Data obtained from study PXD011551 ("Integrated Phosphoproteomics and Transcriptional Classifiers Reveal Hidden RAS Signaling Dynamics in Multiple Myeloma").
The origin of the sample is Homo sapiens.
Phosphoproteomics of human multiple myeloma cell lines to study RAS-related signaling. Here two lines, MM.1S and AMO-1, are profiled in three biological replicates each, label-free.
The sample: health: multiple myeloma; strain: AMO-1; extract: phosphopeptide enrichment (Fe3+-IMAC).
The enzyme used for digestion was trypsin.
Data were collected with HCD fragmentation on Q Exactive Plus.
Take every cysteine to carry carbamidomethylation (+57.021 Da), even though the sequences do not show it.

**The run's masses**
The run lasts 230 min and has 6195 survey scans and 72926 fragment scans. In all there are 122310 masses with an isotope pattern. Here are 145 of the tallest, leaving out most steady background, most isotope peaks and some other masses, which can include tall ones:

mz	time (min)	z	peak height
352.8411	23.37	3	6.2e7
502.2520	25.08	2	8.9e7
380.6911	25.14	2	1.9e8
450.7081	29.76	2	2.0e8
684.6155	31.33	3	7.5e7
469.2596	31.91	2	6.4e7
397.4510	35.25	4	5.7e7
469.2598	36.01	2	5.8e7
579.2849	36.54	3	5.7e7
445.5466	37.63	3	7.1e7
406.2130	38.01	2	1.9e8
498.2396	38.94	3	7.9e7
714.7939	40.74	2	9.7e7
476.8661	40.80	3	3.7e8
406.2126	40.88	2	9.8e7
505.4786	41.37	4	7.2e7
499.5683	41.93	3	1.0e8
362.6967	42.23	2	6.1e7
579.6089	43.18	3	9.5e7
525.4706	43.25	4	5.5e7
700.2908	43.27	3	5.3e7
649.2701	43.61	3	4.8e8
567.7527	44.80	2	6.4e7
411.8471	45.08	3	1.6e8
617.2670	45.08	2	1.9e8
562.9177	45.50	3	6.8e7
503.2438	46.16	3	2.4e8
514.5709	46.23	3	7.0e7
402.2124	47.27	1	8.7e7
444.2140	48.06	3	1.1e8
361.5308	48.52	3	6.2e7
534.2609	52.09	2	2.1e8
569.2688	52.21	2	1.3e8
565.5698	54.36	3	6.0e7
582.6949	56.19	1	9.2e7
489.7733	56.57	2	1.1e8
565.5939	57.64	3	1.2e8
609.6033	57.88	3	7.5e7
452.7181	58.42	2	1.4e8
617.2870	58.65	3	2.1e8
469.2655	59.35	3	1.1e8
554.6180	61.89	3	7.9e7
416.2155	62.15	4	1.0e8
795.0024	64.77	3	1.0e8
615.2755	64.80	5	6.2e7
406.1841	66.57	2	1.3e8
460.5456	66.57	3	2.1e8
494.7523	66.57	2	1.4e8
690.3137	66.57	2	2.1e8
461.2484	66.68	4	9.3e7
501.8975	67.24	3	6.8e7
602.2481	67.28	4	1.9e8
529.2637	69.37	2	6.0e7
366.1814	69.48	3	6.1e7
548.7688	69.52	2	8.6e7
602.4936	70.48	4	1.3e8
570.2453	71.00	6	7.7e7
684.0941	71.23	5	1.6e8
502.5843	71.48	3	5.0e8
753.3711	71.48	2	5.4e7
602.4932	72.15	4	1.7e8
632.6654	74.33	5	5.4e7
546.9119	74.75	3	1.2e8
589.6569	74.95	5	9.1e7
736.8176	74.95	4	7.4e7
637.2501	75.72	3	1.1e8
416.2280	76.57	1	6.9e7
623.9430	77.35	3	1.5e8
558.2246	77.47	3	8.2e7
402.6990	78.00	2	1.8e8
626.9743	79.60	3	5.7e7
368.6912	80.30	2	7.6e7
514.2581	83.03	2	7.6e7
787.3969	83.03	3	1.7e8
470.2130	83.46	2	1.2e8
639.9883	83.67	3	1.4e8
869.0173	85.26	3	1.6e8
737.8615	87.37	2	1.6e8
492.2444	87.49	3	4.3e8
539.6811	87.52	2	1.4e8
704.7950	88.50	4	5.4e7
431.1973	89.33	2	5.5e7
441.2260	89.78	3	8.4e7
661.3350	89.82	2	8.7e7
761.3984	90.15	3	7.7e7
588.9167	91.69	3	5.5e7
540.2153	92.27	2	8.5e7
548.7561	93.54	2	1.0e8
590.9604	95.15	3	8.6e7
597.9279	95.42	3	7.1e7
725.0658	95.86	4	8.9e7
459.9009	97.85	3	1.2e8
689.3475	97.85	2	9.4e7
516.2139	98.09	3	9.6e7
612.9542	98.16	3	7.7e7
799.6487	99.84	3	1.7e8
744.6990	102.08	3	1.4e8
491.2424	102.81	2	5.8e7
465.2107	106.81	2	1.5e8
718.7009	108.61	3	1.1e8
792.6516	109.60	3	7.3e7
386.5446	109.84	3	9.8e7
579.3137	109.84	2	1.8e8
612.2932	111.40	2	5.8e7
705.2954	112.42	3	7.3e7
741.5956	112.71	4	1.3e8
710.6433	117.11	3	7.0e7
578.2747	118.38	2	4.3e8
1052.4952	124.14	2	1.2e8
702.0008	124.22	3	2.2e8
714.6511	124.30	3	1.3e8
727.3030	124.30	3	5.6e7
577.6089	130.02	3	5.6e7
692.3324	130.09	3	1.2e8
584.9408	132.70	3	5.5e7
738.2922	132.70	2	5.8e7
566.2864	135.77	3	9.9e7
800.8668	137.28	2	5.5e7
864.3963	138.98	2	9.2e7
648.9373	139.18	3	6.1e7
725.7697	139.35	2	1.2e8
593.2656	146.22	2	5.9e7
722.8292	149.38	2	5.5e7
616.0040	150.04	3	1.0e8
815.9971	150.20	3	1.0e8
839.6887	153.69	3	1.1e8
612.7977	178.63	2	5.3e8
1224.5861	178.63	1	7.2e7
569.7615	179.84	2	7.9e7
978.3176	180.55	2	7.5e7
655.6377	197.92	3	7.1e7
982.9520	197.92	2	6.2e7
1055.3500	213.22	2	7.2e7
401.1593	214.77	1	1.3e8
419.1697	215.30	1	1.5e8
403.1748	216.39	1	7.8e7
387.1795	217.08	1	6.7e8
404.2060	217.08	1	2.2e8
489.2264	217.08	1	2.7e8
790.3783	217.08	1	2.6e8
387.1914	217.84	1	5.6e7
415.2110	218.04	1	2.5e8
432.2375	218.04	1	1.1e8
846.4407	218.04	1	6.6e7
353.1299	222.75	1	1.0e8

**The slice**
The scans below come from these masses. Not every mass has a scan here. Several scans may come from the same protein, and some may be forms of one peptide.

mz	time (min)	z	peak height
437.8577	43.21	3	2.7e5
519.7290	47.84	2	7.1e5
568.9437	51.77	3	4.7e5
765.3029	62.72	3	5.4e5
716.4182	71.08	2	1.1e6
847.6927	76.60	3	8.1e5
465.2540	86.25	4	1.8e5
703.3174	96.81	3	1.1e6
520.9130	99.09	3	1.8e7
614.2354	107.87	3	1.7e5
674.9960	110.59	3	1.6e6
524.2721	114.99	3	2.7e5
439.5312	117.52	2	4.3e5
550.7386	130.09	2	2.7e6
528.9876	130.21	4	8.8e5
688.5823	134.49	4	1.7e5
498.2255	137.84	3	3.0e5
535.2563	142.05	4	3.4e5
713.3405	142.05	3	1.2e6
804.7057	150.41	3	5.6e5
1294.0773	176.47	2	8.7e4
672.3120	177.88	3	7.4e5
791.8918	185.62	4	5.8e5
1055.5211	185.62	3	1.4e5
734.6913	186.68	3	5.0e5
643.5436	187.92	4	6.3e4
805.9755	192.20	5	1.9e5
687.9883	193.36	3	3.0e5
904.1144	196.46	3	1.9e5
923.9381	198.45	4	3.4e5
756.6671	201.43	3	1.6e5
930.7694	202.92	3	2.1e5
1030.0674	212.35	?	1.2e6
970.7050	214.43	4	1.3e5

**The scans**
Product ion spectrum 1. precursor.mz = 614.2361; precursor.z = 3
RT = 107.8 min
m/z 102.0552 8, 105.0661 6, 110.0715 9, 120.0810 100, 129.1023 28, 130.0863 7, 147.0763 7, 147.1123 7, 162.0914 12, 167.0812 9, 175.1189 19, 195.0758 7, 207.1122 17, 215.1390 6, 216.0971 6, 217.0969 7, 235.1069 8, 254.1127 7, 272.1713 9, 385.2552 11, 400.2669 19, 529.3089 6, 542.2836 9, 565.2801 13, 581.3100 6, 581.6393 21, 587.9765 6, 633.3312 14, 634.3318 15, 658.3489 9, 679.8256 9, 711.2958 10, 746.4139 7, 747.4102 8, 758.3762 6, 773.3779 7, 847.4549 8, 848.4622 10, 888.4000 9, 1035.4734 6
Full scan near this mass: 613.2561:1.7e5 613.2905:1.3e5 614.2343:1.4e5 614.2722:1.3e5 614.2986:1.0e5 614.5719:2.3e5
Annotation: y1 at 147.11; y3 at 400.27; y4 at 529.31; y5 at 658.35; y6 at 773.38; y7 at 888.40; y8 at 1035.47; b2 at 235.11; y1-H2O at 129.10; y1-NH3 at 130.09; y12-H3PO4²⁺ at 711.30; b2-H2O at 217.10; a2 at 207.11; imm E at 102.06; imm F at 120.08
Candidate peptides:
1. FSSS[Phospho]DSDFDDEEPRK	low, 55%
2. FSSSDS[Phospho]DFDDEEPRK	very low, 35%
3. FSS[Phospho]SDSDFDDEEPRK	very low, 5%
Positional isomers that this scan does not fully resolve.
Protein: F-BAR domain only protein 1 (FCHO1, O14526)

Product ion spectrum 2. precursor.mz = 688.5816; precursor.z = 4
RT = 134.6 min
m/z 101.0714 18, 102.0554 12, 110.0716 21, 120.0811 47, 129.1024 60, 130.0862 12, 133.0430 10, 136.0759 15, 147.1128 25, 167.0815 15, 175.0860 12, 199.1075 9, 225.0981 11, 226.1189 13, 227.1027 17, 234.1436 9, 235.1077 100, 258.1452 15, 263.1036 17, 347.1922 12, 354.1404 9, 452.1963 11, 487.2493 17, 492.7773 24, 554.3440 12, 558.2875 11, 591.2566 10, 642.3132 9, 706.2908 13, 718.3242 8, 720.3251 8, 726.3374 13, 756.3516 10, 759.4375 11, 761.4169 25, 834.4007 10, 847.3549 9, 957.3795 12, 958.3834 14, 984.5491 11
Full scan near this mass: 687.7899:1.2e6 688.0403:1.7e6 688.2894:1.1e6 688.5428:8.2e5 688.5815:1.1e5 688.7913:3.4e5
Annotation: y1 at 147.11; y2 at 234.14; y8 at 761.42; b6 at 642.31; b7 at 756.35; b8²⁺ at 452.20; y1-H2O at 129.10; y1-NH3 at 130.09; imm Q at 101.07
Candidate peptides:
1. RGAWGNNM[Oxidation]NSGLNKS[Phospho]PPLGGAQTISK	low, 50%
2. RGAWGNNM[Oxidation]NS[Phospho]GLNKSPPLGGAQTISK	very low, 10%
3. anything else	low, 40%
Positional isomers that this scan does not fully resolve.
Protein: Friend leukemia integration 1 transcription factor (FLI1, Q01543), if the peptide is right

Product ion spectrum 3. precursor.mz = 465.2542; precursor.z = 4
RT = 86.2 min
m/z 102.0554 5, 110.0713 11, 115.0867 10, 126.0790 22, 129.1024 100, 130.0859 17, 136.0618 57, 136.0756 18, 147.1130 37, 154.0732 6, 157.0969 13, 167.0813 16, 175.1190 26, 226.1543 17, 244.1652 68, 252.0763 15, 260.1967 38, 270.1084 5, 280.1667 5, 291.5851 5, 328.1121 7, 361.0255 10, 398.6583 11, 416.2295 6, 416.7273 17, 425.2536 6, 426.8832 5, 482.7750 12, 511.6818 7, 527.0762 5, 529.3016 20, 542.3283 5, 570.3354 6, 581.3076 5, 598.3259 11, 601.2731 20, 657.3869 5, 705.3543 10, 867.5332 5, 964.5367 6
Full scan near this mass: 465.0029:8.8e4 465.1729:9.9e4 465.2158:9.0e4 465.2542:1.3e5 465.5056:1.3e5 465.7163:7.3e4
Annotation: y1 at 147.11; y2 at 260.20; y5 at 529.30; y6 at 657.39; y8 at 867.53; b2²⁺ at 129.10; b5 at 542.33; y1-NH3 at 130.09; int(PGD) at 270.11; imm E at 102.06
Candidate peptides:
1. KKGVEPS[Phospho]PSPIKPGDIK via the M+1 peak	low, 55%
2. KKGVEPSPS[Phospho]PIKPGDIK via the M+1 peak	very low, 35%
Positional isomers that this scan does not fully resolve.
Protein: Ubiquitin recognition factor in ER-associated degradation protein 1 (UFD1, Q92890)

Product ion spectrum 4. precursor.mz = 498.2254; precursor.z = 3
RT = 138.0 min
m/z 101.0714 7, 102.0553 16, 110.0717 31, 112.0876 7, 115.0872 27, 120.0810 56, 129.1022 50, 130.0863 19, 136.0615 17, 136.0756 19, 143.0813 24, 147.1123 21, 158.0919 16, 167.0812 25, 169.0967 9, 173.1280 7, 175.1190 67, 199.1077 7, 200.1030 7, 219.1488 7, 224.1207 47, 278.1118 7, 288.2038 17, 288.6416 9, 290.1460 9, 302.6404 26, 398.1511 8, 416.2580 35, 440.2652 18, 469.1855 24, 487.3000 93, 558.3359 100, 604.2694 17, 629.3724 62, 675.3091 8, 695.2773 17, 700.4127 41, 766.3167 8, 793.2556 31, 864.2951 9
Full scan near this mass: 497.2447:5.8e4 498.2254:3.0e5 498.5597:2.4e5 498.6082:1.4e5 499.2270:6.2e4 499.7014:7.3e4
Annotation: y1 at 175.12; y2 at 288.20; y3 at 416.26; y4 at 487.30; y5 at 558.34; y6 at 629.37; y7 at 700.41; b2 at 169.10; b7 at 793.26; b8 at 864.30; y1-NH3 at 158.09; b5-H3PO4 at 469.19; b7-H3PO4 at 695.28; b8-H3PO4 at 766.32; int(AA-CO) at 115.09; int(AA) at 143.08; int(AQ) at 200.10; imm Q at 101.07; imm E at 102.06; imm R-NH3 at 112.09
Candidate peptides:
1. APACS[Phospho]PEAAAAQLR	very high, 99%
Protein: F-BAR domain only protein 1 (FCHO1, O14526)

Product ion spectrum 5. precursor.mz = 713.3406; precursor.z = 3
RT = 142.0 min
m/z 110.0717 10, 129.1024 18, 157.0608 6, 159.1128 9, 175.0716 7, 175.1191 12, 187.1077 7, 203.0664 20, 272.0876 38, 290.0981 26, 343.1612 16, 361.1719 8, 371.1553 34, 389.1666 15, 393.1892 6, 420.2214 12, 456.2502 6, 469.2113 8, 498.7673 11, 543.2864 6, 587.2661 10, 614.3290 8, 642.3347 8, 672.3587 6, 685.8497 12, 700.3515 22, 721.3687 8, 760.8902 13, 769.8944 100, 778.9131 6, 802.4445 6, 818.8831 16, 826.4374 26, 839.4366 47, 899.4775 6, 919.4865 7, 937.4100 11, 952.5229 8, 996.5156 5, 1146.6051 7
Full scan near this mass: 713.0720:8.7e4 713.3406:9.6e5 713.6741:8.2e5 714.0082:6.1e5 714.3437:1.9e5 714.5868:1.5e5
Annotation: y1 at 175.12; y8 at 937.41; y8²⁺ at 469.21; y15²⁺ at 818.88; b2 at 203.07; b3 at 290.10; b4 at 389.17; y5-H3PO4 at 543.29; y6-H3PO4 at 614.33; y8-H3PO4 at 839.44; y8-H3PO4²⁺ at 420.22; y9-H3PO4 at 952.52; y11-H3PO4 at 1146.61; y12-H3PO4²⁺ at 642.33; y13-H3PO4²⁺ at 685.85; y14-H3PO4²⁺ at 721.37; y15-H3PO4²⁺ at 769.89; y16-H3PO4²⁺ at 826.44; y18-H3PO4²⁺ at 919.49; b3-H2O at 272.09; b4-H2O at 371.16; a2 at 175.07; a4 at 361.17; int(SV-CO) at 159.11; int(SV) at 187.11; int(PASH) at 393.19; int(PASHGH) at 587.27; imm H at 110.07
Candidate peptides:
1. SDSVLPASHGHLPQAGS[Phospho]LER	very high, 99%
Protein: Misshapen-like kinase 1 (MINK1, Q8N4C8)

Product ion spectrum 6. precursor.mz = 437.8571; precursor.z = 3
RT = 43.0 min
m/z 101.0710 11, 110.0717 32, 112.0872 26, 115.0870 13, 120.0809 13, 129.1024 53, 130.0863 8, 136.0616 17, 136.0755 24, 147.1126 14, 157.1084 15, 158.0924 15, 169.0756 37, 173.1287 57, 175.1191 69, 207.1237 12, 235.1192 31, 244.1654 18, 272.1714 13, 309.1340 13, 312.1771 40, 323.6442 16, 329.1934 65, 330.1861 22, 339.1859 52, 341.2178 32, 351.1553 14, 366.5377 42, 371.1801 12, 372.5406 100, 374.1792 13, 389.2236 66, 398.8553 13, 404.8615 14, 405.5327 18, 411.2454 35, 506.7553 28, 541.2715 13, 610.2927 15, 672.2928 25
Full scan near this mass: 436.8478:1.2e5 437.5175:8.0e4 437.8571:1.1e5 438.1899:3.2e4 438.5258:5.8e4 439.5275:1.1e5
Annotation: y1 at 175.12; y2 at 312.18; y3 at 411.25; y1-H2O at 157.11; y1-NH3 at 158.09; imm H at 110.07; imm R-NH3 at 112.09
Candidate peptides:
1. LRAS[Phospho]ES[Phospho]PVHR	high, 90%
Protein: Polyisoprenoid diphosphate/phosphate phosphohydrolase PLPP6 (PLPP6, Q8IY26)

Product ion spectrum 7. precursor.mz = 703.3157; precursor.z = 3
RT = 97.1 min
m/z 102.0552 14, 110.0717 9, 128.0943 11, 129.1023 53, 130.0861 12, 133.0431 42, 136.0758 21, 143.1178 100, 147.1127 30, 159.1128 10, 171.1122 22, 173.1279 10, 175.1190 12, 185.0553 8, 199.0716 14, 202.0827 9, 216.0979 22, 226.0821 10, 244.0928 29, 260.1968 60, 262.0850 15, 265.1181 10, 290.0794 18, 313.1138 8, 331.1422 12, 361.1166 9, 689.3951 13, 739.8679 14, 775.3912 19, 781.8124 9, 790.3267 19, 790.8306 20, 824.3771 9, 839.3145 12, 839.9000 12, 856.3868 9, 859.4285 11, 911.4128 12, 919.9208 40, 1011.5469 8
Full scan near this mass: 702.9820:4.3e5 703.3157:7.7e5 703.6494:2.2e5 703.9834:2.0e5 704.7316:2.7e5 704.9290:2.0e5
Annotation: y1 at 147.11; y2 at 260.20; y15²⁺ at 824.38; b2 at 171.11; b3 at 331.14; y1-H2O at 129.10; y1-NH3 at 130.09; y14-H3PO4²⁺ at 739.87; y15-H3PO4²⁺ at 775.39; y17-H3PO4²⁺ at 919.92; a2 at 143.12; int(DQ-CO) at 216.10; int(DQ) at 244.09; int(CE-CO) at 262.09; int(CE) at 290.08; int(CEA) at 361.12; imm E at 102.06; imm H at 110.07; imm C(cam) at 133.04
Candidate peptides:
1. AVCEADQS[Phospho]HGGPRSLSDIK via the M+1 peak	high, 90%
Protein: TRAF-type zinc finger domain-containing protein 1 (TRAFD1, O14545)

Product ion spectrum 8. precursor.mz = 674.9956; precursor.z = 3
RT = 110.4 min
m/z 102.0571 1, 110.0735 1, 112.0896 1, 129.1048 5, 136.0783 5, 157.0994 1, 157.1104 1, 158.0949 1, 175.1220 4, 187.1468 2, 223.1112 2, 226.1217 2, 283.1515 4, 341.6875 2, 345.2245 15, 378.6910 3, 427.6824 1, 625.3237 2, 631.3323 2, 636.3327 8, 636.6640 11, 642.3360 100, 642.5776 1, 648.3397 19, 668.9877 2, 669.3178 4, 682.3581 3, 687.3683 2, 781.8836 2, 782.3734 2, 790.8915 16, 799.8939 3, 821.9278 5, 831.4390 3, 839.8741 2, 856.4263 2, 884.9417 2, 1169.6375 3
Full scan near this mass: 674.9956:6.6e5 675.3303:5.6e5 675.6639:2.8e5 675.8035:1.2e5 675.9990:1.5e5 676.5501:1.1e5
Annotation: y1 at 175.12; y3 at 345.22; y6 at 687.37; y8 at 831.44; y11 at 1169.64; y15²⁺ at 821.93; b7²⁺ at 427.68; b14²⁺ at 782.37; b15²⁺ at 839.87; y1-H2O at 157.11; y1-NH3 at 158.09; y16-H3PO4²⁺ at 856.43; y17-H3PO4²⁺ at 884.94; b3-H3PO4 at 283.15; b7-H3PO4²⁺ at 378.69; b15-H3PO4²⁺ at 790.89; parent-H3PO4³⁺ at 642.34; parent-H2O³⁺ at 668.99; parent-NH3³⁺ at 669.32; int(PQ) at 226.12; imm E at 102.06
Candidate peptides:
1. RGS[Phospho]STERPQLGSQVDLGR	high, 85%
2. RGSS[Phospho]TERPQLGSQVDLGR	very low, 10%
Positional isomers that this scan does not fully resolve.
Protein: BCL-6 corepressor-like protein 1 (BCORL1, Q5H9F3)

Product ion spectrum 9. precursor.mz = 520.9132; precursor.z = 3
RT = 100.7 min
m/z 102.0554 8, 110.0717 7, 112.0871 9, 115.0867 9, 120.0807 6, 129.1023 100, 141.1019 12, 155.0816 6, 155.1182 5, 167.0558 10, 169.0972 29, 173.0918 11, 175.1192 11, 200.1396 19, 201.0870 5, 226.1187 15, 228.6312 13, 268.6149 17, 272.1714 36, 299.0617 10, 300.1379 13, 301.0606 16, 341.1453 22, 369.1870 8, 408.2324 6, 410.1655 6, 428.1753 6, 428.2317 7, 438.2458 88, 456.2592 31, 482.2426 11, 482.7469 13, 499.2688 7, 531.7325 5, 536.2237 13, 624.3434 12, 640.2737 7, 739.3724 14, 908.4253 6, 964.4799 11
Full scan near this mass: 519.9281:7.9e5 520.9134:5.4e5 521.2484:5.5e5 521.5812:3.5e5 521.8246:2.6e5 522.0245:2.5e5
Annotation: y1 at 175.12; y2 at 272.17; y4 at 536.22; y4²⁺ at 268.61; y9²⁺ at 531.73; b2 at 200.14; b5 at 499.27; y4-H3PO4 at 438.25; y6-H3PO4 at 624.34; y7-H3PO4 at 739.37; y9-H3PO4 at 964.48; y9-H3PO4²⁺ at 482.75; b5-NH3 at 482.24; b9-H2O at 908.43; int(PA-CO) at 141.10; int(PA) at 169.10; int(PQ) at 226.12; int(PAM) at 300.14; int(PQD) at 341.15; int(PQDS) at 428.18; int(KPAM) at 428.23; int(PAMPQD) at 640.27; imm R-NH3 at 112.09
Candidate peptides:
1. AKPAMPQDSVPS[Phospho]PR	very high, 98%
Protein: ATP-citrate synthase (ACLY, P53396)

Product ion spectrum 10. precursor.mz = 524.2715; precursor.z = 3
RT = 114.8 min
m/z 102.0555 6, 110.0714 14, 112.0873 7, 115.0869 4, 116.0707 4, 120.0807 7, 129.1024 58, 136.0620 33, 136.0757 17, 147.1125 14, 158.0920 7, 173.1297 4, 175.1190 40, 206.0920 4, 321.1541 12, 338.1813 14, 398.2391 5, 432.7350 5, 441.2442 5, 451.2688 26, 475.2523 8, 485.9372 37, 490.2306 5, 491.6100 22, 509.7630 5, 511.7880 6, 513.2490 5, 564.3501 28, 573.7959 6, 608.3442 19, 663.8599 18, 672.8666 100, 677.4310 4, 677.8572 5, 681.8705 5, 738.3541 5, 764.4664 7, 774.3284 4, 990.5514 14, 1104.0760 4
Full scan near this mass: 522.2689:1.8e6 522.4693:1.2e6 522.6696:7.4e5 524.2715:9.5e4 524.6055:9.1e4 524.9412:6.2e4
Annotation: y1 at 175.12; y2 at 338.18; y3 at 451.27; y4 at 564.35; y5 at 677.43; y6 at 764.47; y8 at 990.55; y1-NH3 at 158.09; y2-NH3 at 321.15; y10-H3PO4²⁺ at 608.34; y11-H3PO4²⁺ at 672.87; b9-H3PO4²⁺ at 511.79; parent-H3PO4³⁺ at 491.61; imm E at 102.06; imm R-NH3 at 112.09; imm Y at 136.08
Candidate peptides:
1. KES[Phospho]RPESIIIYR	very high, 98%
Protein: Transmembrane protein 169 (TMEM169, Q96HH4)

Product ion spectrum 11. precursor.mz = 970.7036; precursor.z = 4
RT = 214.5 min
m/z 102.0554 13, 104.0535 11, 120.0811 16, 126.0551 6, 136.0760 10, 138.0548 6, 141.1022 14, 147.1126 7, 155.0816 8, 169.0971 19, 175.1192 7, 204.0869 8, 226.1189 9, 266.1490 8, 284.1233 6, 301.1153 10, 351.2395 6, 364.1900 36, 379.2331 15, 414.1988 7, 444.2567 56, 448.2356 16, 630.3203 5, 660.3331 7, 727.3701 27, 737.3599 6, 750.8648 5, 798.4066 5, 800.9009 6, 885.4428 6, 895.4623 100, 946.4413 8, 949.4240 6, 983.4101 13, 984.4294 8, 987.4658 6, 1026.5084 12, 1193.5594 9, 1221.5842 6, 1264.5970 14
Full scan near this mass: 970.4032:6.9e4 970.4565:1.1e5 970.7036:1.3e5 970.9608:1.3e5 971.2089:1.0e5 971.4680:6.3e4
Annotation: y1 at 175.12; y4 at 444.26; y6 at 630.32; y7 at 727.37; y7²⁺ at 364.19; y8 at 798.41; y9 at 895.46; y9²⁺ at 448.24; y10 at 1026.51; b2 at 169.10; b3 at 266.15; b4 at 379.23; b11 at 1193.56; b12 at 1264.60; b7-H3PO4 at 660.33; b9-H3PO4 at 885.44; a2 at 141.10; a4 at 351.24; int(PG) at 155.08; int(PQ) at 226.12; int(PAD) at 284.12; int(AGGD) at 301.12; imm E at 102.06; imm M at 104.05
Candidate peptides:
1. APPLPDS[Phospho]PQPLASS[Phospho]PGPWGLEALAGGDLMPAPADPTAR via the M+2 peak	moderate, 80%
2. APPLPDS[Phospho]PQPLAS[Phospho]SPGPWGLEALAGGDLMPAPADPTAR via the M+2 peak	very low, 10%
Positional isomers that this scan does not fully resolve.
Protein: F-BAR domain only protein 1 (FCHO1, O14526)

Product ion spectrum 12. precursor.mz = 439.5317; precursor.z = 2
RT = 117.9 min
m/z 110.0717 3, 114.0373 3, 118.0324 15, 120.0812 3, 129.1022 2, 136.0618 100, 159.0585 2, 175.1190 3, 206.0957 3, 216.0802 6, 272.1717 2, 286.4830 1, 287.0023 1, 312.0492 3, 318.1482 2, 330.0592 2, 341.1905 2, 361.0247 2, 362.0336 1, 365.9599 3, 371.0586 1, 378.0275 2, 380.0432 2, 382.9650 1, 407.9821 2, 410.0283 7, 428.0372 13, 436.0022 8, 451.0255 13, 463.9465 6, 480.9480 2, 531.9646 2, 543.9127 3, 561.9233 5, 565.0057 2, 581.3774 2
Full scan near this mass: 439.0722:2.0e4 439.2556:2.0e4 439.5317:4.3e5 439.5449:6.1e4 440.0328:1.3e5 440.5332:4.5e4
Annotation: -
Candidate peptides: unassigned

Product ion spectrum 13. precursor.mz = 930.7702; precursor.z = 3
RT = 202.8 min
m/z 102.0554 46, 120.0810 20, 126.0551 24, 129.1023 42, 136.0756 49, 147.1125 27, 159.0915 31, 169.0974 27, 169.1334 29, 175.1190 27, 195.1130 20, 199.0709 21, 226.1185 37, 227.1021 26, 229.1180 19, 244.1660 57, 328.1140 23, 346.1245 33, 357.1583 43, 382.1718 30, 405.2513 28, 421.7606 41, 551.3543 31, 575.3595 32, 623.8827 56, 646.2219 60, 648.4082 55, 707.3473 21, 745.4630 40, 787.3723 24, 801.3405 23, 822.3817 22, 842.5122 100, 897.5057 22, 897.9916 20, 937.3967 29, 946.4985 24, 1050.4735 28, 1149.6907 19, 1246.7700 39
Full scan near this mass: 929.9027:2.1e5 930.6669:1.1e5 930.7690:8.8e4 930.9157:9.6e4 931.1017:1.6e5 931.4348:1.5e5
Annotation: y1 at 147.11; y2 at 244.17; y5 at 551.35; y6 at 648.41; y7 at 745.46; y8 at 842.51; y8²⁺ at 421.76; y11 at 1149.69; y11²⁺ at 575.36; y12 at 1246.77; y12²⁺ at 623.88; b3 at 346.12; b7 at 801.34; y1-H2O at 129.10; y18-H3PO4²⁺ at 946.50; b2-H2O at 199.07; b3-H2O at 328.11; a1 at 102.06; int(PP) at 195.11; int(EV) at 229.12; int(VCP) at 357.16; int(PPPL) at 405.25
Candidate peptides:
1. ESEVCPVPTNS[Phospho]PS[Phospho]PPPLPPPPPLPK	low, 60%
2. ESEVCPVPT[Phospho]NS[Phospho]PSPPPLPPPPPLPK	very low, 20%
3. ESEVCPVPT[Phospho]NSPS[Phospho]PPPLPPPPPLPK	very low, 10%
Positional isomers that this scan does not fully resolve.
Protein: Zinc finger and BTB domain-containing protein 21 (ZBTB21, Q9ULJ3)

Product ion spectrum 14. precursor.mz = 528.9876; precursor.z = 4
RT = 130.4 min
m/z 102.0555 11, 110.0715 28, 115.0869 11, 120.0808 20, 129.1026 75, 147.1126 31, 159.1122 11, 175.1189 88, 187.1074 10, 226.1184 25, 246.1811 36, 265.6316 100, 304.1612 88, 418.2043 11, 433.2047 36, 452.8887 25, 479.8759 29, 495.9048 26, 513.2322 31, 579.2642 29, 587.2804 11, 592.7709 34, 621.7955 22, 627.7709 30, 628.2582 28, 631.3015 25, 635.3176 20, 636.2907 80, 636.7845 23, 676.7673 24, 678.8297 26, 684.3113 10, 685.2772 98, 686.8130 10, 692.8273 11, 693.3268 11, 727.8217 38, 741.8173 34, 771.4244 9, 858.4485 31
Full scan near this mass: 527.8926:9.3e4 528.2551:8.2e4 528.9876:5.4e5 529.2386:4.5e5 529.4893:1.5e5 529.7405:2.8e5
Annotation: -
Candidate peptides: unidentified

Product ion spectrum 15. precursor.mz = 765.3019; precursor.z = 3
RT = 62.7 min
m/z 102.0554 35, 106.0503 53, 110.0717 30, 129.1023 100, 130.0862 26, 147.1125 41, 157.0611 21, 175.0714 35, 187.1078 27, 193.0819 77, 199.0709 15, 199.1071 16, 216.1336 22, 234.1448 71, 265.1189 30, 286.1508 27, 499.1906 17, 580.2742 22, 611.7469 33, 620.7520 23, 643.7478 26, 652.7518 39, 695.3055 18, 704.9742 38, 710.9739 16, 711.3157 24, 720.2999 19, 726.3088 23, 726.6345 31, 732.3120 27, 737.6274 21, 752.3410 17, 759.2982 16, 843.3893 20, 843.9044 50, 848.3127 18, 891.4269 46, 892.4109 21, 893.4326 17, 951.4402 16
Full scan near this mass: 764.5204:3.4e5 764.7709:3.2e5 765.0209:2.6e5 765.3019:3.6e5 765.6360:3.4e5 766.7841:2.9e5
Annotation: y1 at 147.11; y2 at 234.14; y5 at 580.27; y6 at 695.31; y8 at 891.43; y1-H2O at 129.10; y1-NH3 at 130.09; y2-H2O at 216.13; y14-H3PO4²⁺ at 752.34; b11-H3PO4²⁺ at 652.75; b14-H2O²⁺ at 848.31; a1 at 102.06; a2 at 265.12; parent-H3PO4³⁺ at 732.31; parent-NH3³⁺ at 759.30; imm H at 110.07
Candidate peptides:
1. EYDHM[Oxidation]NGSRES[Phospho]PVDCSVSK via the M+1 peak	moderate, 80%
2. EYDHM[Oxidation]NGS[Phospho]RESPVDCSVSK via the M+1 peak	very low, 10%
Positional isomers that this scan does not fully resolve.
Protein: Friend leukemia integration 1 transcription factor (FLI1, Q01543)

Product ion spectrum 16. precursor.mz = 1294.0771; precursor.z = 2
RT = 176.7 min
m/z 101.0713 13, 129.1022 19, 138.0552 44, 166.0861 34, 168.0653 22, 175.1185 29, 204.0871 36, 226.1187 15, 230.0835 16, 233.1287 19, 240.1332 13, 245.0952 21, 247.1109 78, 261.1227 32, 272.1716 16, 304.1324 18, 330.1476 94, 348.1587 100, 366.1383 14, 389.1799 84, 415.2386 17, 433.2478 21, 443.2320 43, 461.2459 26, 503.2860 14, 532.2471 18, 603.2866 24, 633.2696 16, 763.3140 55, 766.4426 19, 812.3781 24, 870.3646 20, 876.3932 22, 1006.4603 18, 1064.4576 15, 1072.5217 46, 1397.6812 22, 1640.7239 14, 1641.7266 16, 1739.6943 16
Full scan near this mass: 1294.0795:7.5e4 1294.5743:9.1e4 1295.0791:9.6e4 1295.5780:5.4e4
Annotation: y1 at 175.12; y5 at 532.25; y6 at 603.29; y7 at 763.31; y8 at 876.39; y10 at 1072.52; b2 at 247.11; b3 at 348.16; b4 at 461.25; b3-H2O at 330.15; b4-H2O at 443.23; a4 at 433.25; int(QP) at 226.12; int(PY-CO) at 233.13; int(PM[Oxidation]) at 245.10; int(PY) at 261.12; int(PYQ) at 389.18; int(PYQPM[Oxidation]) at 633.27; imm Q at 101.07
Candidate peptides:
1. VM[Oxidation]TIPYQPM[Oxidation]PASS[Phospho]PVICAGGQDR	moderate, 80%
2. VM[Oxidation]TIPYQPM[Oxidation]PAS[Phospho]SPVICAGGQDR	very low, 10%
Positional isomers that this scan does not fully resolve.
Protein: Poly(rC)-binding protein 1 (PCBP1, Q15365)

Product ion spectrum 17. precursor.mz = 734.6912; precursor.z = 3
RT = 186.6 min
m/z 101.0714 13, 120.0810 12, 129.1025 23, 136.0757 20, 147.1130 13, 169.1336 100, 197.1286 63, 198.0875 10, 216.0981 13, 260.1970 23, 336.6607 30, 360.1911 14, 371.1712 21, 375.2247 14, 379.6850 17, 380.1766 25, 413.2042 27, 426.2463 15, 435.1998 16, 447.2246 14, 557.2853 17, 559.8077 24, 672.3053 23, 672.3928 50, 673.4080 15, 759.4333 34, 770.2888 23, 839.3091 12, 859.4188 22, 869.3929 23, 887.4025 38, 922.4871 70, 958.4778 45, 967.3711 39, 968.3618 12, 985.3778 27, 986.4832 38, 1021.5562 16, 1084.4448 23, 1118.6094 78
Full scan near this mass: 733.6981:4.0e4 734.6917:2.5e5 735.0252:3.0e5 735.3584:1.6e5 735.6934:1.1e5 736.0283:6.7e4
Annotation: y1 at 147.11; y2 at 260.20; y3 at 375.22; y6 at 672.39; y8 at 922.49; y9 at 1021.56; y10 at 1118.61; y10²⁺ at 559.81; b6 at 770.29; b8 at 985.38; b9 at 1084.44; y1-H2O at 129.10; b4-H3PO4 at 426.25; b5-H3PO4 at 557.29; b6-H3PO4²⁺ at 336.66; b7-H2O at 839.31; b7-H3PO4²⁺ at 380.18; b8-H3PO4 at 887.40; b8-H2O at 967.37; b8-NH3 at 968.36; int(VP-CO) at 169.13; int(VP) at 197.13; int(SQ-H2O) at 198.09; int(SQ) at 216.10; int(PVY) at 360.19; int(PSID) at 413.20; int(PVYS) at 447.22; imm Q at 101.07; imm Y at 136.08
Candidate peptides:
1. RSLS[Phospho]MDSQVPVYSPSIDLK	low, 60%
2. RS[Phospho]LSMDSQVPVYSPSIDLK	low, 40%
Positional isomers that this scan does not fully resolve.
Protein: Zinc finger and BTB domain-containing protein 21 (ZBTB21, Q9ULJ3)

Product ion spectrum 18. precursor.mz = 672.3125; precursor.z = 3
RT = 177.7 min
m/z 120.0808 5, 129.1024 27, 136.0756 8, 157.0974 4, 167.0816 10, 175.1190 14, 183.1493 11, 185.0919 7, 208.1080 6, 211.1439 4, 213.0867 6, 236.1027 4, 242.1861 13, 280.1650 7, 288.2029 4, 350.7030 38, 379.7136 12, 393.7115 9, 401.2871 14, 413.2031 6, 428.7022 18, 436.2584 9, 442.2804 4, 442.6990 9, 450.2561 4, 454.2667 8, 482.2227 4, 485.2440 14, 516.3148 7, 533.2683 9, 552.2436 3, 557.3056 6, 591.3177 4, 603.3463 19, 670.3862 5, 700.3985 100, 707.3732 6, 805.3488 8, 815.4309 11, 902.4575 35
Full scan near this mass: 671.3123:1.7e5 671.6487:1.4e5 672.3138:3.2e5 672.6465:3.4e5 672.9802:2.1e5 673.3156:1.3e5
Annotation: y1 at 175.12; y2 at 288.20; y3 at 401.29; y4 at 516.31; y5 at 603.35; y6 at 700.40; y6²⁺ at 350.70; y7 at 815.43; y8 at 902.46; b2 at 242.19; b4 at 552.24; y11-H3PO4²⁺ at 591.32; b4-H3PO4 at 454.27; b7-H3PO4 at 805.35; int(PS-CO) at 157.10; int(PS-H2O) at 167.08; int(PL-CO) at 183.15; int(PS) at 185.09; int(PL) at 211.14; int(DP) at 213.09; int(PLSD) at 413.20
Candidate peptides:
1. IKT[Phospho]EPSS[Phospho]PLSDPSDIIR	moderate, 75%
2. IKTEPS[Phospho]S[Phospho]PLSDPSDIIR	very low, 15%
3. IKT[Phospho]EPS[Phospho]SPLSDPSDIIR	very low, 10%
Positional isomers that this scan does not fully resolve.
Protein: Zinc finger and BTB domain-containing protein 21 (ZBTB21, Q9ULJ3)

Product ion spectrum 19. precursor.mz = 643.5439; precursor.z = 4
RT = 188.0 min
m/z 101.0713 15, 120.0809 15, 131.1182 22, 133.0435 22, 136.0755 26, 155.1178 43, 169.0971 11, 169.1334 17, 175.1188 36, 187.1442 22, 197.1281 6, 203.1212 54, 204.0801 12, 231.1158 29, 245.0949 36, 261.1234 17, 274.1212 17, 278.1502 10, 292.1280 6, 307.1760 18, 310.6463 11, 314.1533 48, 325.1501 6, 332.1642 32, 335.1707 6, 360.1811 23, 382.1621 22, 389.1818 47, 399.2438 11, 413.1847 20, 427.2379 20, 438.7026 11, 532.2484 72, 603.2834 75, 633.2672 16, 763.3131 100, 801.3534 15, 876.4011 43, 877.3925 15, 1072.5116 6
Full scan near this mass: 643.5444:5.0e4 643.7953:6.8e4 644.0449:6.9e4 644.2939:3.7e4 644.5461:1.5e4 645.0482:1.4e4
Annotation: y1 at 175.12; y5 at 532.25; y6 at 603.28; y7 at 763.31; y7²⁺ at 382.16; y8 at 876.40; y8²⁺ at 438.70; y10 at 1072.51; b2 at 231.12; b3 at 332.16; b3-H2O at 314.15; b4-H2O at 427.24; a2 at 203.12; int(PA) at 169.10; int(PV-CO) at 169.13; int(PV) at 197.13; int(PM[Oxidation]) at 245.09; int(PY) at 261.12; int(IC) at 274.12; int(YQ) at 292.13; int(PYQ) at 389.18; int(PM[Oxidation]PA) at 413.18; int(PYQPM[Oxidation]) at 633.27; imm Q at 101.07; imm C(cam) at 133.04; imm Y at 136.08
Candidate peptides:
1. VMTIPYQPM[Oxidation]PASS[Phospho]PVICAGGQDR	low, 55%
2. VMTIPYQPM[Oxidation]PAS[Phospho]SPVICAGGQDR	very low, 20%
3. VMTIPY[Phospho]QPM[Oxidation]PASSPVICAGGQDR	very low, 10%
Positional isomers that this scan does not fully resolve.
Protein: Poly(rC)-binding protein 1 (PCBP1, Q15365)

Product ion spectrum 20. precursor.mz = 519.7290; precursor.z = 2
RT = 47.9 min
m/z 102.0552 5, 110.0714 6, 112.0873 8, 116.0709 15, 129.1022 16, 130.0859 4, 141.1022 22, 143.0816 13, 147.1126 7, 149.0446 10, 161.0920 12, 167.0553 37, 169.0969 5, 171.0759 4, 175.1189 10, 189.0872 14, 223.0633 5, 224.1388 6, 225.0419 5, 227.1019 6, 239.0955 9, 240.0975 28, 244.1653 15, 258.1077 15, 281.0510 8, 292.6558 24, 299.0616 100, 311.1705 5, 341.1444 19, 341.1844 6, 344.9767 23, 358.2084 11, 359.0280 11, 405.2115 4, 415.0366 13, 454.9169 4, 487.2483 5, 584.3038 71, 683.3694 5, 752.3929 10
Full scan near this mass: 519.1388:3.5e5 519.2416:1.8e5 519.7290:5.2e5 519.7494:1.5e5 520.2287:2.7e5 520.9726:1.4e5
Annotation: y1 at 147.11; y2 at 244.17; y3 at 358.21; y4 at 487.25; y5 at 584.30; y5²⁺ at 292.66; y6 at 683.37; b2 at 189.09; y1-H2O at 129.10; y1-NH3 at 130.09; y3-NH3 at 341.18; y7-H3PO4 at 752.39; b2-H2O at 171.08; b3-H3PO4 at 258.11; a2 at 161.09; int(PEN) at 341.14; imm E at 102.06
Candidate peptides:
1. STS[Phospho]VPENPK	high, 90%
2. S[Phospho]TSVPENPK	very low, 5%
Positional isomers that this scan does not fully resolve.
Protein: Glucocorticoid receptor (NR3C1, P04150)

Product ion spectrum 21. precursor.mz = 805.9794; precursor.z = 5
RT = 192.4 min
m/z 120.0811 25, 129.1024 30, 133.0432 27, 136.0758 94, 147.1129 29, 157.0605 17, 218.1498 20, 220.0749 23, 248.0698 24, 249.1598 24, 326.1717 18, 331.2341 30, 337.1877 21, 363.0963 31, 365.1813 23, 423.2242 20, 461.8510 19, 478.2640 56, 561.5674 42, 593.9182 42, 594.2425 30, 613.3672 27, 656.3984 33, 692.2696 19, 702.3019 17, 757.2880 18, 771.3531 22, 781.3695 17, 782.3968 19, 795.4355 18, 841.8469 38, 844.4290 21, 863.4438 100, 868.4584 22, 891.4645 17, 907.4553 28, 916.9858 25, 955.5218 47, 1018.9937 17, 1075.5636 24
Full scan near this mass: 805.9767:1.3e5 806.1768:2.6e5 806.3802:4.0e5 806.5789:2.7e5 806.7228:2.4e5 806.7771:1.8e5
Annotation: y1 at 147.11; y2 at 218.15; y3 at 331.23; y6 at 656.40; y15²⁺ at 844.43; y18²⁺ at 1018.99; b2 at 248.07; b3 at 363.10; b13²⁺ at 692.27; b13³⁺ at 461.85; b16²⁺ at 841.85; b16³⁺ at 561.57; b17³⁺ at 593.92; b20³⁺ at 702.30; y1-H2O at 129.10; y15-H3PO4²⁺ at 795.44; a1 at 133.04; a2 at 220.07; int(PLD) at 326.17; int(PPLD) at 423.22; imm Y at 136.08
Candidate peptides:
1. CSDAAGYPHATHDLEGPPLDAYSIQGQHTIS[Phospho]PLDLAK	moderate, 75%
2. CSDAAGYPHATHDLEGPPLDAYSIQGQHT[Phospho]ISPLDLAK	very low, 10%
3. anything else	very low, 15%
Positional isomers that this scan does not fully resolve.
Protein: Poly(rC)-binding protein 1 (PCBP1, Q15365)

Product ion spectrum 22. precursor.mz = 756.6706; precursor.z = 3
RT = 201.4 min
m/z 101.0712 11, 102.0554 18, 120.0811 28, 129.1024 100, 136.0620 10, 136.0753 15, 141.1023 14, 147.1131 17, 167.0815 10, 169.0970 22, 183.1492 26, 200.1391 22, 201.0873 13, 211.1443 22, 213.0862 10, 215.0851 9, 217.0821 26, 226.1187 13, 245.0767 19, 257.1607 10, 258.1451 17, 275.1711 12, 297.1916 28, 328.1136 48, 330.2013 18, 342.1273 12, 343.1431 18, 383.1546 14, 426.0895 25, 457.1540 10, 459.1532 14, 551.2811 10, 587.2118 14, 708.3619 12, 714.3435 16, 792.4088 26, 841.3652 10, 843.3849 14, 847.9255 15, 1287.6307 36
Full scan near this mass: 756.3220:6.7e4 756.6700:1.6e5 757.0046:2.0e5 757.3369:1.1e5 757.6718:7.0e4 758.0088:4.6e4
Annotation: y1 at 147.11; y2 at 275.17; y4 at 551.28; y5 at 714.34; y6 at 843.38; y10 at 1287.63; y11²⁺ at 708.36; y13²⁺ at 792.41; b2 at 245.08; b3 at 426.09; y1-H2O at 129.10; y2-H2O at 257.16; y2-NH3 at 258.15; y14-NH3²⁺ at 847.93; b3-H3PO4 at 328.11; b4-H3PO4 at 459.15; b5-H3PO4 at 587.21; a2 at 217.08; int(PA-CO) at 141.10; int(PA) at 169.10; int(AK) at 200.14; int(QP) at 226.12; int(PAK) at 297.19; imm Q at 101.07; imm E at 102.06; imm F at 120.08; imm Y at 136.08
Candidate peptides:
1. DET[Phospho]MQPAKPSFLEYFEQK	very high, 99%
Protein: Serine/threonine-protein kinase 4 (STK4, Q13043)

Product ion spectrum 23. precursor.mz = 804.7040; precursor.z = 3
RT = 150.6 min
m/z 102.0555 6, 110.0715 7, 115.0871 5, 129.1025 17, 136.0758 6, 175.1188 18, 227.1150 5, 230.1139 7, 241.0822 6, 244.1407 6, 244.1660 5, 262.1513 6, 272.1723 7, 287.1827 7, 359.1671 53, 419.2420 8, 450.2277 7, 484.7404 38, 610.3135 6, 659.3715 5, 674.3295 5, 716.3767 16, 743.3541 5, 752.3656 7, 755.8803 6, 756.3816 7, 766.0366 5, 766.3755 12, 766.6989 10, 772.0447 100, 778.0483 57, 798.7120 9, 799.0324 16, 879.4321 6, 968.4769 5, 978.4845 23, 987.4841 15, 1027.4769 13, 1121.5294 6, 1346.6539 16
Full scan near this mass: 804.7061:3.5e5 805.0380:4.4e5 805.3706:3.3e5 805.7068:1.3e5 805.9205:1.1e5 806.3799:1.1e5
Annotation: y1 at 175.12; y3 at 419.24; y6 at 716.38; y7 at 879.43; y9 at 1121.53; y11 at 1346.65; y17²⁺ at 1027.48; b2 at 244.14; b3 at 359.17; b7 at 743.35; b8²⁺ at 450.23; y17-H3PO4²⁺ at 978.48; b2-NH3 at 227.12; b9-H3PO4 at 968.48; b9-H3PO4²⁺ at 484.74; parent-H3PO4³⁺ at 772.04; parent-H2O³⁺ at 798.71; parent-NH3³⁺ at 799.03; imm E at 102.06; imm Y at 136.08
Candidate peptides:
1. SRDPGMVRS[Phospho]PQNQYPAELMR	very high, 99%
Protein: DNA replication licensing factor MCM7 (MCM7, P33993)

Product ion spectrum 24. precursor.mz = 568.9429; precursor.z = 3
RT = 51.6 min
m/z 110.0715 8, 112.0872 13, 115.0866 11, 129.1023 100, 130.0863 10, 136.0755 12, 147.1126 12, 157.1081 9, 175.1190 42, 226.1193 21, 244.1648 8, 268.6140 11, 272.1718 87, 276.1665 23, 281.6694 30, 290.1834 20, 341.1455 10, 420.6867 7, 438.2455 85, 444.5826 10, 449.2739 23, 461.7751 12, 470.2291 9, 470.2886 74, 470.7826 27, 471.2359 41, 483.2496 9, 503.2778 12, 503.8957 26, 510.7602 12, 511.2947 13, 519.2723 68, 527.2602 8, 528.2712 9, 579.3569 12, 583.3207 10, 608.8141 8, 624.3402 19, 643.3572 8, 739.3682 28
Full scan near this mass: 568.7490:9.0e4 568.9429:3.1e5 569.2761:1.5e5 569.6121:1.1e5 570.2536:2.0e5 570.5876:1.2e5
Against scan 9, the neutral mass is about 144.09 Da heavier. Recurring here: that scan's y1, y2 and y4²⁺. Shifted by that mass: that scan's b5 to 643.36 (b6 here).
Annotation: y1 at 175.12; y2 at 272.17; y4²⁺ at 268.61; b6 at 643.36; y1-H2O at 157.11; y4-H3PO4 at 438.25; y6-H3PO4 at 624.34; y7-H3PO4 at 739.37; b6-CH4SO at 579.36; b9-H2O²⁺ at 483.25; b10-NH3²⁺ at 527.26; int(PQD) at 341.15; imm R-NH3 at 112.09
Candidate peptides:
1. KAKPAM[Oxidation]PQDSVPS[Phospho]PR	high, 90%
Protein: ATP-citrate synthase (ACLY, P53396)

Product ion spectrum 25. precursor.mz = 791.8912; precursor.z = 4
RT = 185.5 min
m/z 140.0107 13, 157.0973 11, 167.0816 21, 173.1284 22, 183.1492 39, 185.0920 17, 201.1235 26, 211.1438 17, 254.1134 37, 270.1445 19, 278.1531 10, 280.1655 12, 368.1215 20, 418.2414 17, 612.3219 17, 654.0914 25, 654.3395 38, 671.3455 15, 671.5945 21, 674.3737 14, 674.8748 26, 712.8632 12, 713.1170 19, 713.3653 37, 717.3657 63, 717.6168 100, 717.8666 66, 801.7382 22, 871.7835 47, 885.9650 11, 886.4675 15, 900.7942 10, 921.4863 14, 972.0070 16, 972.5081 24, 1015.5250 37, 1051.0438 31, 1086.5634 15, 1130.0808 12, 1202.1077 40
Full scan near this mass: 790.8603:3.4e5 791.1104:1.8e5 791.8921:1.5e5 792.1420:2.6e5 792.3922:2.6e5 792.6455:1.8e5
Annotation: y4 at 418.24; y5²⁺ at 278.15; y6 at 612.32; y7 at 713.37; y16²⁺ at 885.97; y17²⁺ at 921.49; y18²⁺ at 972.01; y19²⁺ at 1015.53; y20²⁺ at 1051.04; y21²⁺ at 1086.56; y22²⁺ at 1130.08; y24²⁺ at 1202.11; y24³⁺ at 801.74; y26³⁺ at 871.78; y27³⁺ at 900.79; b2 at 201.12; b3 at 368.12; b3-H3PO4 at 270.14; a2 at 173.13; int(GV) at 157.10; int(PS-H2O) at 167.08; int(PL-CO) at 183.15; int(PS) at 185.09; int(PL) at 211.14; y16²⁺ iso1 at 886.47; y18²⁺ iso1 at 972.51
Candidate peptides:
1. SLS[Phospho]PSPLGSSAASTALERPSFLSQTGHGVSR	high, 90%
Protein: F-BAR domain only protein 1 (FCHO1, O14526)

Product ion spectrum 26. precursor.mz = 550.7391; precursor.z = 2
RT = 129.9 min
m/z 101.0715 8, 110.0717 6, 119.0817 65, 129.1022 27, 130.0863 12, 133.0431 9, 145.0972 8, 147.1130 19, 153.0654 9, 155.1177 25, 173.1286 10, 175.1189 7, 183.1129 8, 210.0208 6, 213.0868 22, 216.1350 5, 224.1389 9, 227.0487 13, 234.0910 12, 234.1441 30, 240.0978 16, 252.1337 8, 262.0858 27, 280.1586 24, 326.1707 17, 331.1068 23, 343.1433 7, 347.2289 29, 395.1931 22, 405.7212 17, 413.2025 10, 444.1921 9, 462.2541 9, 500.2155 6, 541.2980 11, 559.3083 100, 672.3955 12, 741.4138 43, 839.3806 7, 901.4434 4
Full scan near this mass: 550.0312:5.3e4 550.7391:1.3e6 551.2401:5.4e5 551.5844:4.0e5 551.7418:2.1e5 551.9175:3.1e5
Annotation: y1 at 147.11; y2 at 234.14; y3 at 347.23; y4 at 462.25; y5 at 559.31; y5²⁺ at 280.16; y6 at 672.40; y8²⁺ at 500.22; b2 at 262.09; y1-H2O at 129.10; y1-NH3 at 130.09; y2-H2O at 216.14; y5-H2O at 541.30; y7-H3PO4 at 741.41; y8-H3PO4 at 901.44; b3-H3PO4 at 331.11; b4-H3PO4 at 444.19; a2 at 234.09; int(PD) at 213.09; int(LPD) at 326.17; int(PDLS) at 413.20; imm C(cam) at 133.04
Candidate peptides:
1. TCS[Phospho]LPDLSK	very high, 99%
Protein: Serine/threonine-protein kinase Nek1 (NEK1, Q96PY6)

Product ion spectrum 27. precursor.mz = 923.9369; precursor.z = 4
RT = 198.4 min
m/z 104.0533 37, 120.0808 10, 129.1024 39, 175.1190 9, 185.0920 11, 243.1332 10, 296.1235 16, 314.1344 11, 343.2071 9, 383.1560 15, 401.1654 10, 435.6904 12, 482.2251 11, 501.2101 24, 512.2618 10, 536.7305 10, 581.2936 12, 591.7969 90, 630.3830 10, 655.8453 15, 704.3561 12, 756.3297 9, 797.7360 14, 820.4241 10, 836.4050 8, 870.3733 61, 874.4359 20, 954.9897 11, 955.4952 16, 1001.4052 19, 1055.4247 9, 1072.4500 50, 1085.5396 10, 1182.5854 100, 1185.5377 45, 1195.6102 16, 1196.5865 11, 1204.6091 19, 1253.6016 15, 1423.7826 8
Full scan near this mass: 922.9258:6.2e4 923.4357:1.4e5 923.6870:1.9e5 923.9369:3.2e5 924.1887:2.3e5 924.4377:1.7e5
Annotation: y1 at 175.12; y3 at 343.21; y11 at 1085.54; y12 at 1182.59; y12²⁺ at 591.80; y13²⁺ at 655.85; y16²⁺ at 820.42; y24²⁺ at 1253.60; b4 at 512.26; b6 at 756.33; b7 at 870.37; b7²⁺ at 435.69; b8 at 1001.41; b8²⁺ at 501.21; b9 at 1072.45; b9²⁺ at 536.73; b10 at 1185.54; y19-H3PO4²⁺ at 954.99; y24-H3PO4²⁺ at 1204.61; b9-NH3 at 1055.42; int(PS) at 185.09; int(PSE-H2O) at 296.12; int(PSE) at 314.13; int(PSES) at 401.17; imm M at 104.05; imm F at 120.08; y19-H3PO4²⁺ iso1 at 955.50
Candidate peptides:
1. HNLFEDNMALPSESVS[Phospho]SLTDLKPPTGSNQASPAR via the M+2 peak	low, 40%
2. HNLFEDNMALPSESVSS[Phospho]LTDLKPPTGSNQASPAR via the M+2 peak	very low, 35%
3. HNLFEDNMALPSES[Phospho]VSSLTDLKPPTGSNQASPAR via the M+2 peak	very low, 5%
4. anything else	very low, 20%
Positional isomers that this scan does not fully resolve.
Protein: Protein Niban 1 (NIBAN1, Q9BZQ8)

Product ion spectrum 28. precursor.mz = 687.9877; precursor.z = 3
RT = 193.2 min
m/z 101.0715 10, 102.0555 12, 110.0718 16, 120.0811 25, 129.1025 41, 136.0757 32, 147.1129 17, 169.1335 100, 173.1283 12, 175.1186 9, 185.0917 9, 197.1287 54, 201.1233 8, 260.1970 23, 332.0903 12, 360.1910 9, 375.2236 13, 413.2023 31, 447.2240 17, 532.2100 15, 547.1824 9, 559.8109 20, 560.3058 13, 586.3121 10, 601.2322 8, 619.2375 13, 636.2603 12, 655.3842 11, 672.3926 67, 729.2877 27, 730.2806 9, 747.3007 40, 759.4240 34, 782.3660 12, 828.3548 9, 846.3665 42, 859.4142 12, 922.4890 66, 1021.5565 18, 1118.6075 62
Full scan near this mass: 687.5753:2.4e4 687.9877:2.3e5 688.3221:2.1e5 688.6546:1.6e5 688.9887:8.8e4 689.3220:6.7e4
Annotation: y1 at 147.11; y2 at 260.20; y3 at 375.22; y6 at 672.39; y7 at 759.42; y8 at 922.49; y9 at 1021.56; y10 at 1118.61; y10²⁺ at 559.81; b2 at 201.12; y1-H2O at 129.10; b5-H3PO4 at 532.21; b6-H3PO4 at 619.24; b7-H3PO4 at 747.30; b8-H3PO4 at 846.37; a2 at 173.13; int(VP-CO) at 169.13; int(SP) at 185.09; int(VP) at 197.13; int(PVY) at 360.19; int(PSID) at 413.20; int(PVYS) at 447.22; imm Q at 101.07; imm Y at 136.08
Candidate peptides:
1. SLS[Phospho]M[Oxidation]DSQVPVYSPSIDLK	low, 60%
2. S[Phospho]LSM[Oxidation]DSQVPVYSPSIDLK	very low, 25%
3. SLSM[Oxidation]DS[Phospho]QVPVYSPSIDLK	very low, 15%
Positional isomers that this scan does not fully resolve.
Protein: Zinc finger and BTB domain-containing protein 21 (ZBTB21, Q9ULJ3)

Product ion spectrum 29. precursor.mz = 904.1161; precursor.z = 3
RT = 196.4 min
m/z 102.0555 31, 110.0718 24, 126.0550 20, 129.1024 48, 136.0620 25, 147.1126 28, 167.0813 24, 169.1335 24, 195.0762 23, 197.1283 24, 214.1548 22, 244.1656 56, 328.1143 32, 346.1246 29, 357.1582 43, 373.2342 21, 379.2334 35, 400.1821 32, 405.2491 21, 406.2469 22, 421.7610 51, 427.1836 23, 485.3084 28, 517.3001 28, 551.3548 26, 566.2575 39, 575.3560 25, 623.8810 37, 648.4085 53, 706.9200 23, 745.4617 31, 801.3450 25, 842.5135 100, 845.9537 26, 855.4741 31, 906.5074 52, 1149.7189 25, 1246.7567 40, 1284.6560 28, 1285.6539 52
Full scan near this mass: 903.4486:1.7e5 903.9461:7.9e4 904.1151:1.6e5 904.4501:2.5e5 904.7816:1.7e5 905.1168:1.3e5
Annotation: y1 at 147.11; y2 at 244.17; y5 at 551.35; y6 at 648.41; y7 at 745.46; y7²⁺ at 373.23; y8 at 842.51; y8²⁺ at 421.76; y11²⁺ at 575.36; y12 at 1246.76; y12²⁺ at 623.88; b3 at 346.12; b7 at 801.35; y1-H2O at 129.10; y14-H3PO4²⁺ at 706.92; y18-H3PO4²⁺ at 906.51; b3-H2O at 328.11; b4-H2O at 427.18; a1 at 102.06; int(PV-CO) at 169.13; int(PV) at 197.13; int(VCP) at 357.16; int(PTNS) at 400.18; int(PPPL) at 405.25
Candidate peptides:
1. ESEVCPVPTNSPS[Phospho]PPPLPPPPPLPK	moderate, 70%
2. ESEVCPVPTNS[Phospho]PSPPPLPPPPPLPK	very low, 20%
Positional isomers that this scan does not fully resolve.
Protein: Zinc finger and BTB domain-containing protein 21 (ZBTB21, Q9ULJ3)

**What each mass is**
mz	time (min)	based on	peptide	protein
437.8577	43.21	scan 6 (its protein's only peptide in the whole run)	LRAS[Phospho]ES[Phospho]PVHR	PLPP6 (rests on one peptide)
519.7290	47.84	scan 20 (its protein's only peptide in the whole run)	STS[Phospho]VPENPK (site uncertain)	NR3C1 (rests on one peptide)
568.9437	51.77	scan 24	KAKPAM[Oxidation]PQDSVPS[Phospho]PR	ACLY
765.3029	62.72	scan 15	EYDHM[Oxidation]NGSRES[Phospho]PVDCSVSK via the M+1 peak (site uncertain)	FLI1
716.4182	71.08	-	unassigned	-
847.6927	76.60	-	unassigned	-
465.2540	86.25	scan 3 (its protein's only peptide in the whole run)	KKGVEPS[Phospho]PSPIKPGDIK via the M+1 peak (site uncertain)	UFD1 (rests on one peptide)
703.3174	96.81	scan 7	AVCEADQS[Phospho]HGGPRSLSDIK via the M+1 peak	TRAFD1
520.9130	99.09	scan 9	AKPAMPQDSVPS[Phospho]PR	ACLY
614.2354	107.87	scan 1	FSSS[Phospho]DSDFDDEEPRK (site uncertain)	FCHO1
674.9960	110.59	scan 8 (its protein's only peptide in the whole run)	RGS[Phospho]STERPQLGSQVDLGR (site uncertain)	BCORL1 (rests on one peptide)
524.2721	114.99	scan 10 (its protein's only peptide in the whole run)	KES[Phospho]RPESIIIYR	TMEM169 (rests on one peptide)
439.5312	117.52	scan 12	unassigned	-
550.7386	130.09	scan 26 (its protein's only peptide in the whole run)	TCS[Phospho]LPDLSK	NEK1 (rests on one peptide)
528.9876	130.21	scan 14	unassigned	-
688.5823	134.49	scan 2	RGAWGNNM[Oxidation]NSGLNKS[Phospho]PPLGGAQTISK (only a guess)	FLI1, if the peptide is right
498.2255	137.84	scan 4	APACS[Phospho]PEAAAAQLR	FCHO1
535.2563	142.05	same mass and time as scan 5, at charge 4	SDSVLPASHGHLPQAGS[Phospho]LER	MINK1
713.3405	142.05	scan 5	SDSVLPASHGHLPQAGS[Phospho]LER	MINK1
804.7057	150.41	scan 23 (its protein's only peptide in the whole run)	SRDPGMVRS[Phospho]PQNQYPAELMR	MCM7 (rests on one peptide)
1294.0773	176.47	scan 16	VM[Oxidation]TIPYQPM[Oxidation]PASS[Phospho]PVICAGGQDR (site uncertain)	PCBP1
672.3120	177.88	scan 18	IKT[Phospho]EPSS[Phospho]PLSDPSDIIR (site uncertain)	ZBTB21
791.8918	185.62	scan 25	SLS[Phospho]PSPLGSSAASTALERPSFLSQTGHGVSR	FCHO1
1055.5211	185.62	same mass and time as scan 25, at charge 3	SLS[Phospho]PSPLGSSAASTALERPSFLSQTGHGVSR	FCHO1
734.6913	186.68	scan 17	RSLS[Phospho]MDSQVPVYSPSIDLK (site uncertain)	ZBTB21
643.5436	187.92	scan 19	VMTIPYQPM[Oxidation]PASS[Phospho]PVICAGGQDR (site uncertain)	PCBP1
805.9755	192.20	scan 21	CSDAAGYPHATHDLEGPPLDAYSIQGQHTIS[Phospho]PLDLAK (site uncertain)	PCBP1
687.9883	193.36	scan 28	SLS[Phospho]M[Oxidation]DSQVPVYSPSIDLK (site uncertain)	ZBTB21
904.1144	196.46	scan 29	ESEVCPVPTNSPS[Phospho]PPPLPPPPPLPK (site uncertain)	ZBTB21
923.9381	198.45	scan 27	HNLFEDNMALPSESVS[Phospho]SLTDLKPPTGSNQASPAR via the M+2 peak (site uncertain)	NIBAN1
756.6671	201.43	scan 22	DET[Phospho]MQPAKPSFLEYFEQK	STK4
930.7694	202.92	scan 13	ESEVCPVPTNS[Phospho]PS[Phospho]PPPLPPPPPLPK (site uncertain)	ZBTB21
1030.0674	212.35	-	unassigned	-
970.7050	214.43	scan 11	APPLPDS[Phospho]PQPLASS[Phospho]PGPWGLEALAGGDLMPAPADPTAR via the M+2 peak (site uncertain)	FCHO1

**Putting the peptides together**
- Scans 1, 4, 11 and 25: 4 peptides of F-BAR domain only protein 1 (FCHO1, O14526). These scans cover residues 342-356, 368-381, 517-554 and 583-613 of its 889 residues.
- Scans 9 and 24: 2 peptides of ATP-citrate synthase (ACLY, P53396). These scans cover residues 469-483 of its 1101 residues.
- Scans 13, 17, 18, 28 and 29: 4 peptides of Zinc finger and BTB domain-containing protein 21 (ZBTB21, Q9ULJ3). These scans cover residues 342-360, 429-445 and 971-995 of its 1066 residues.
- Scans 16, 19 and 21: 2 peptides of Poly(rC)-binding protein 1 (PCBP1, Q15365). These scans cover residues 178-237 of its 356 residues.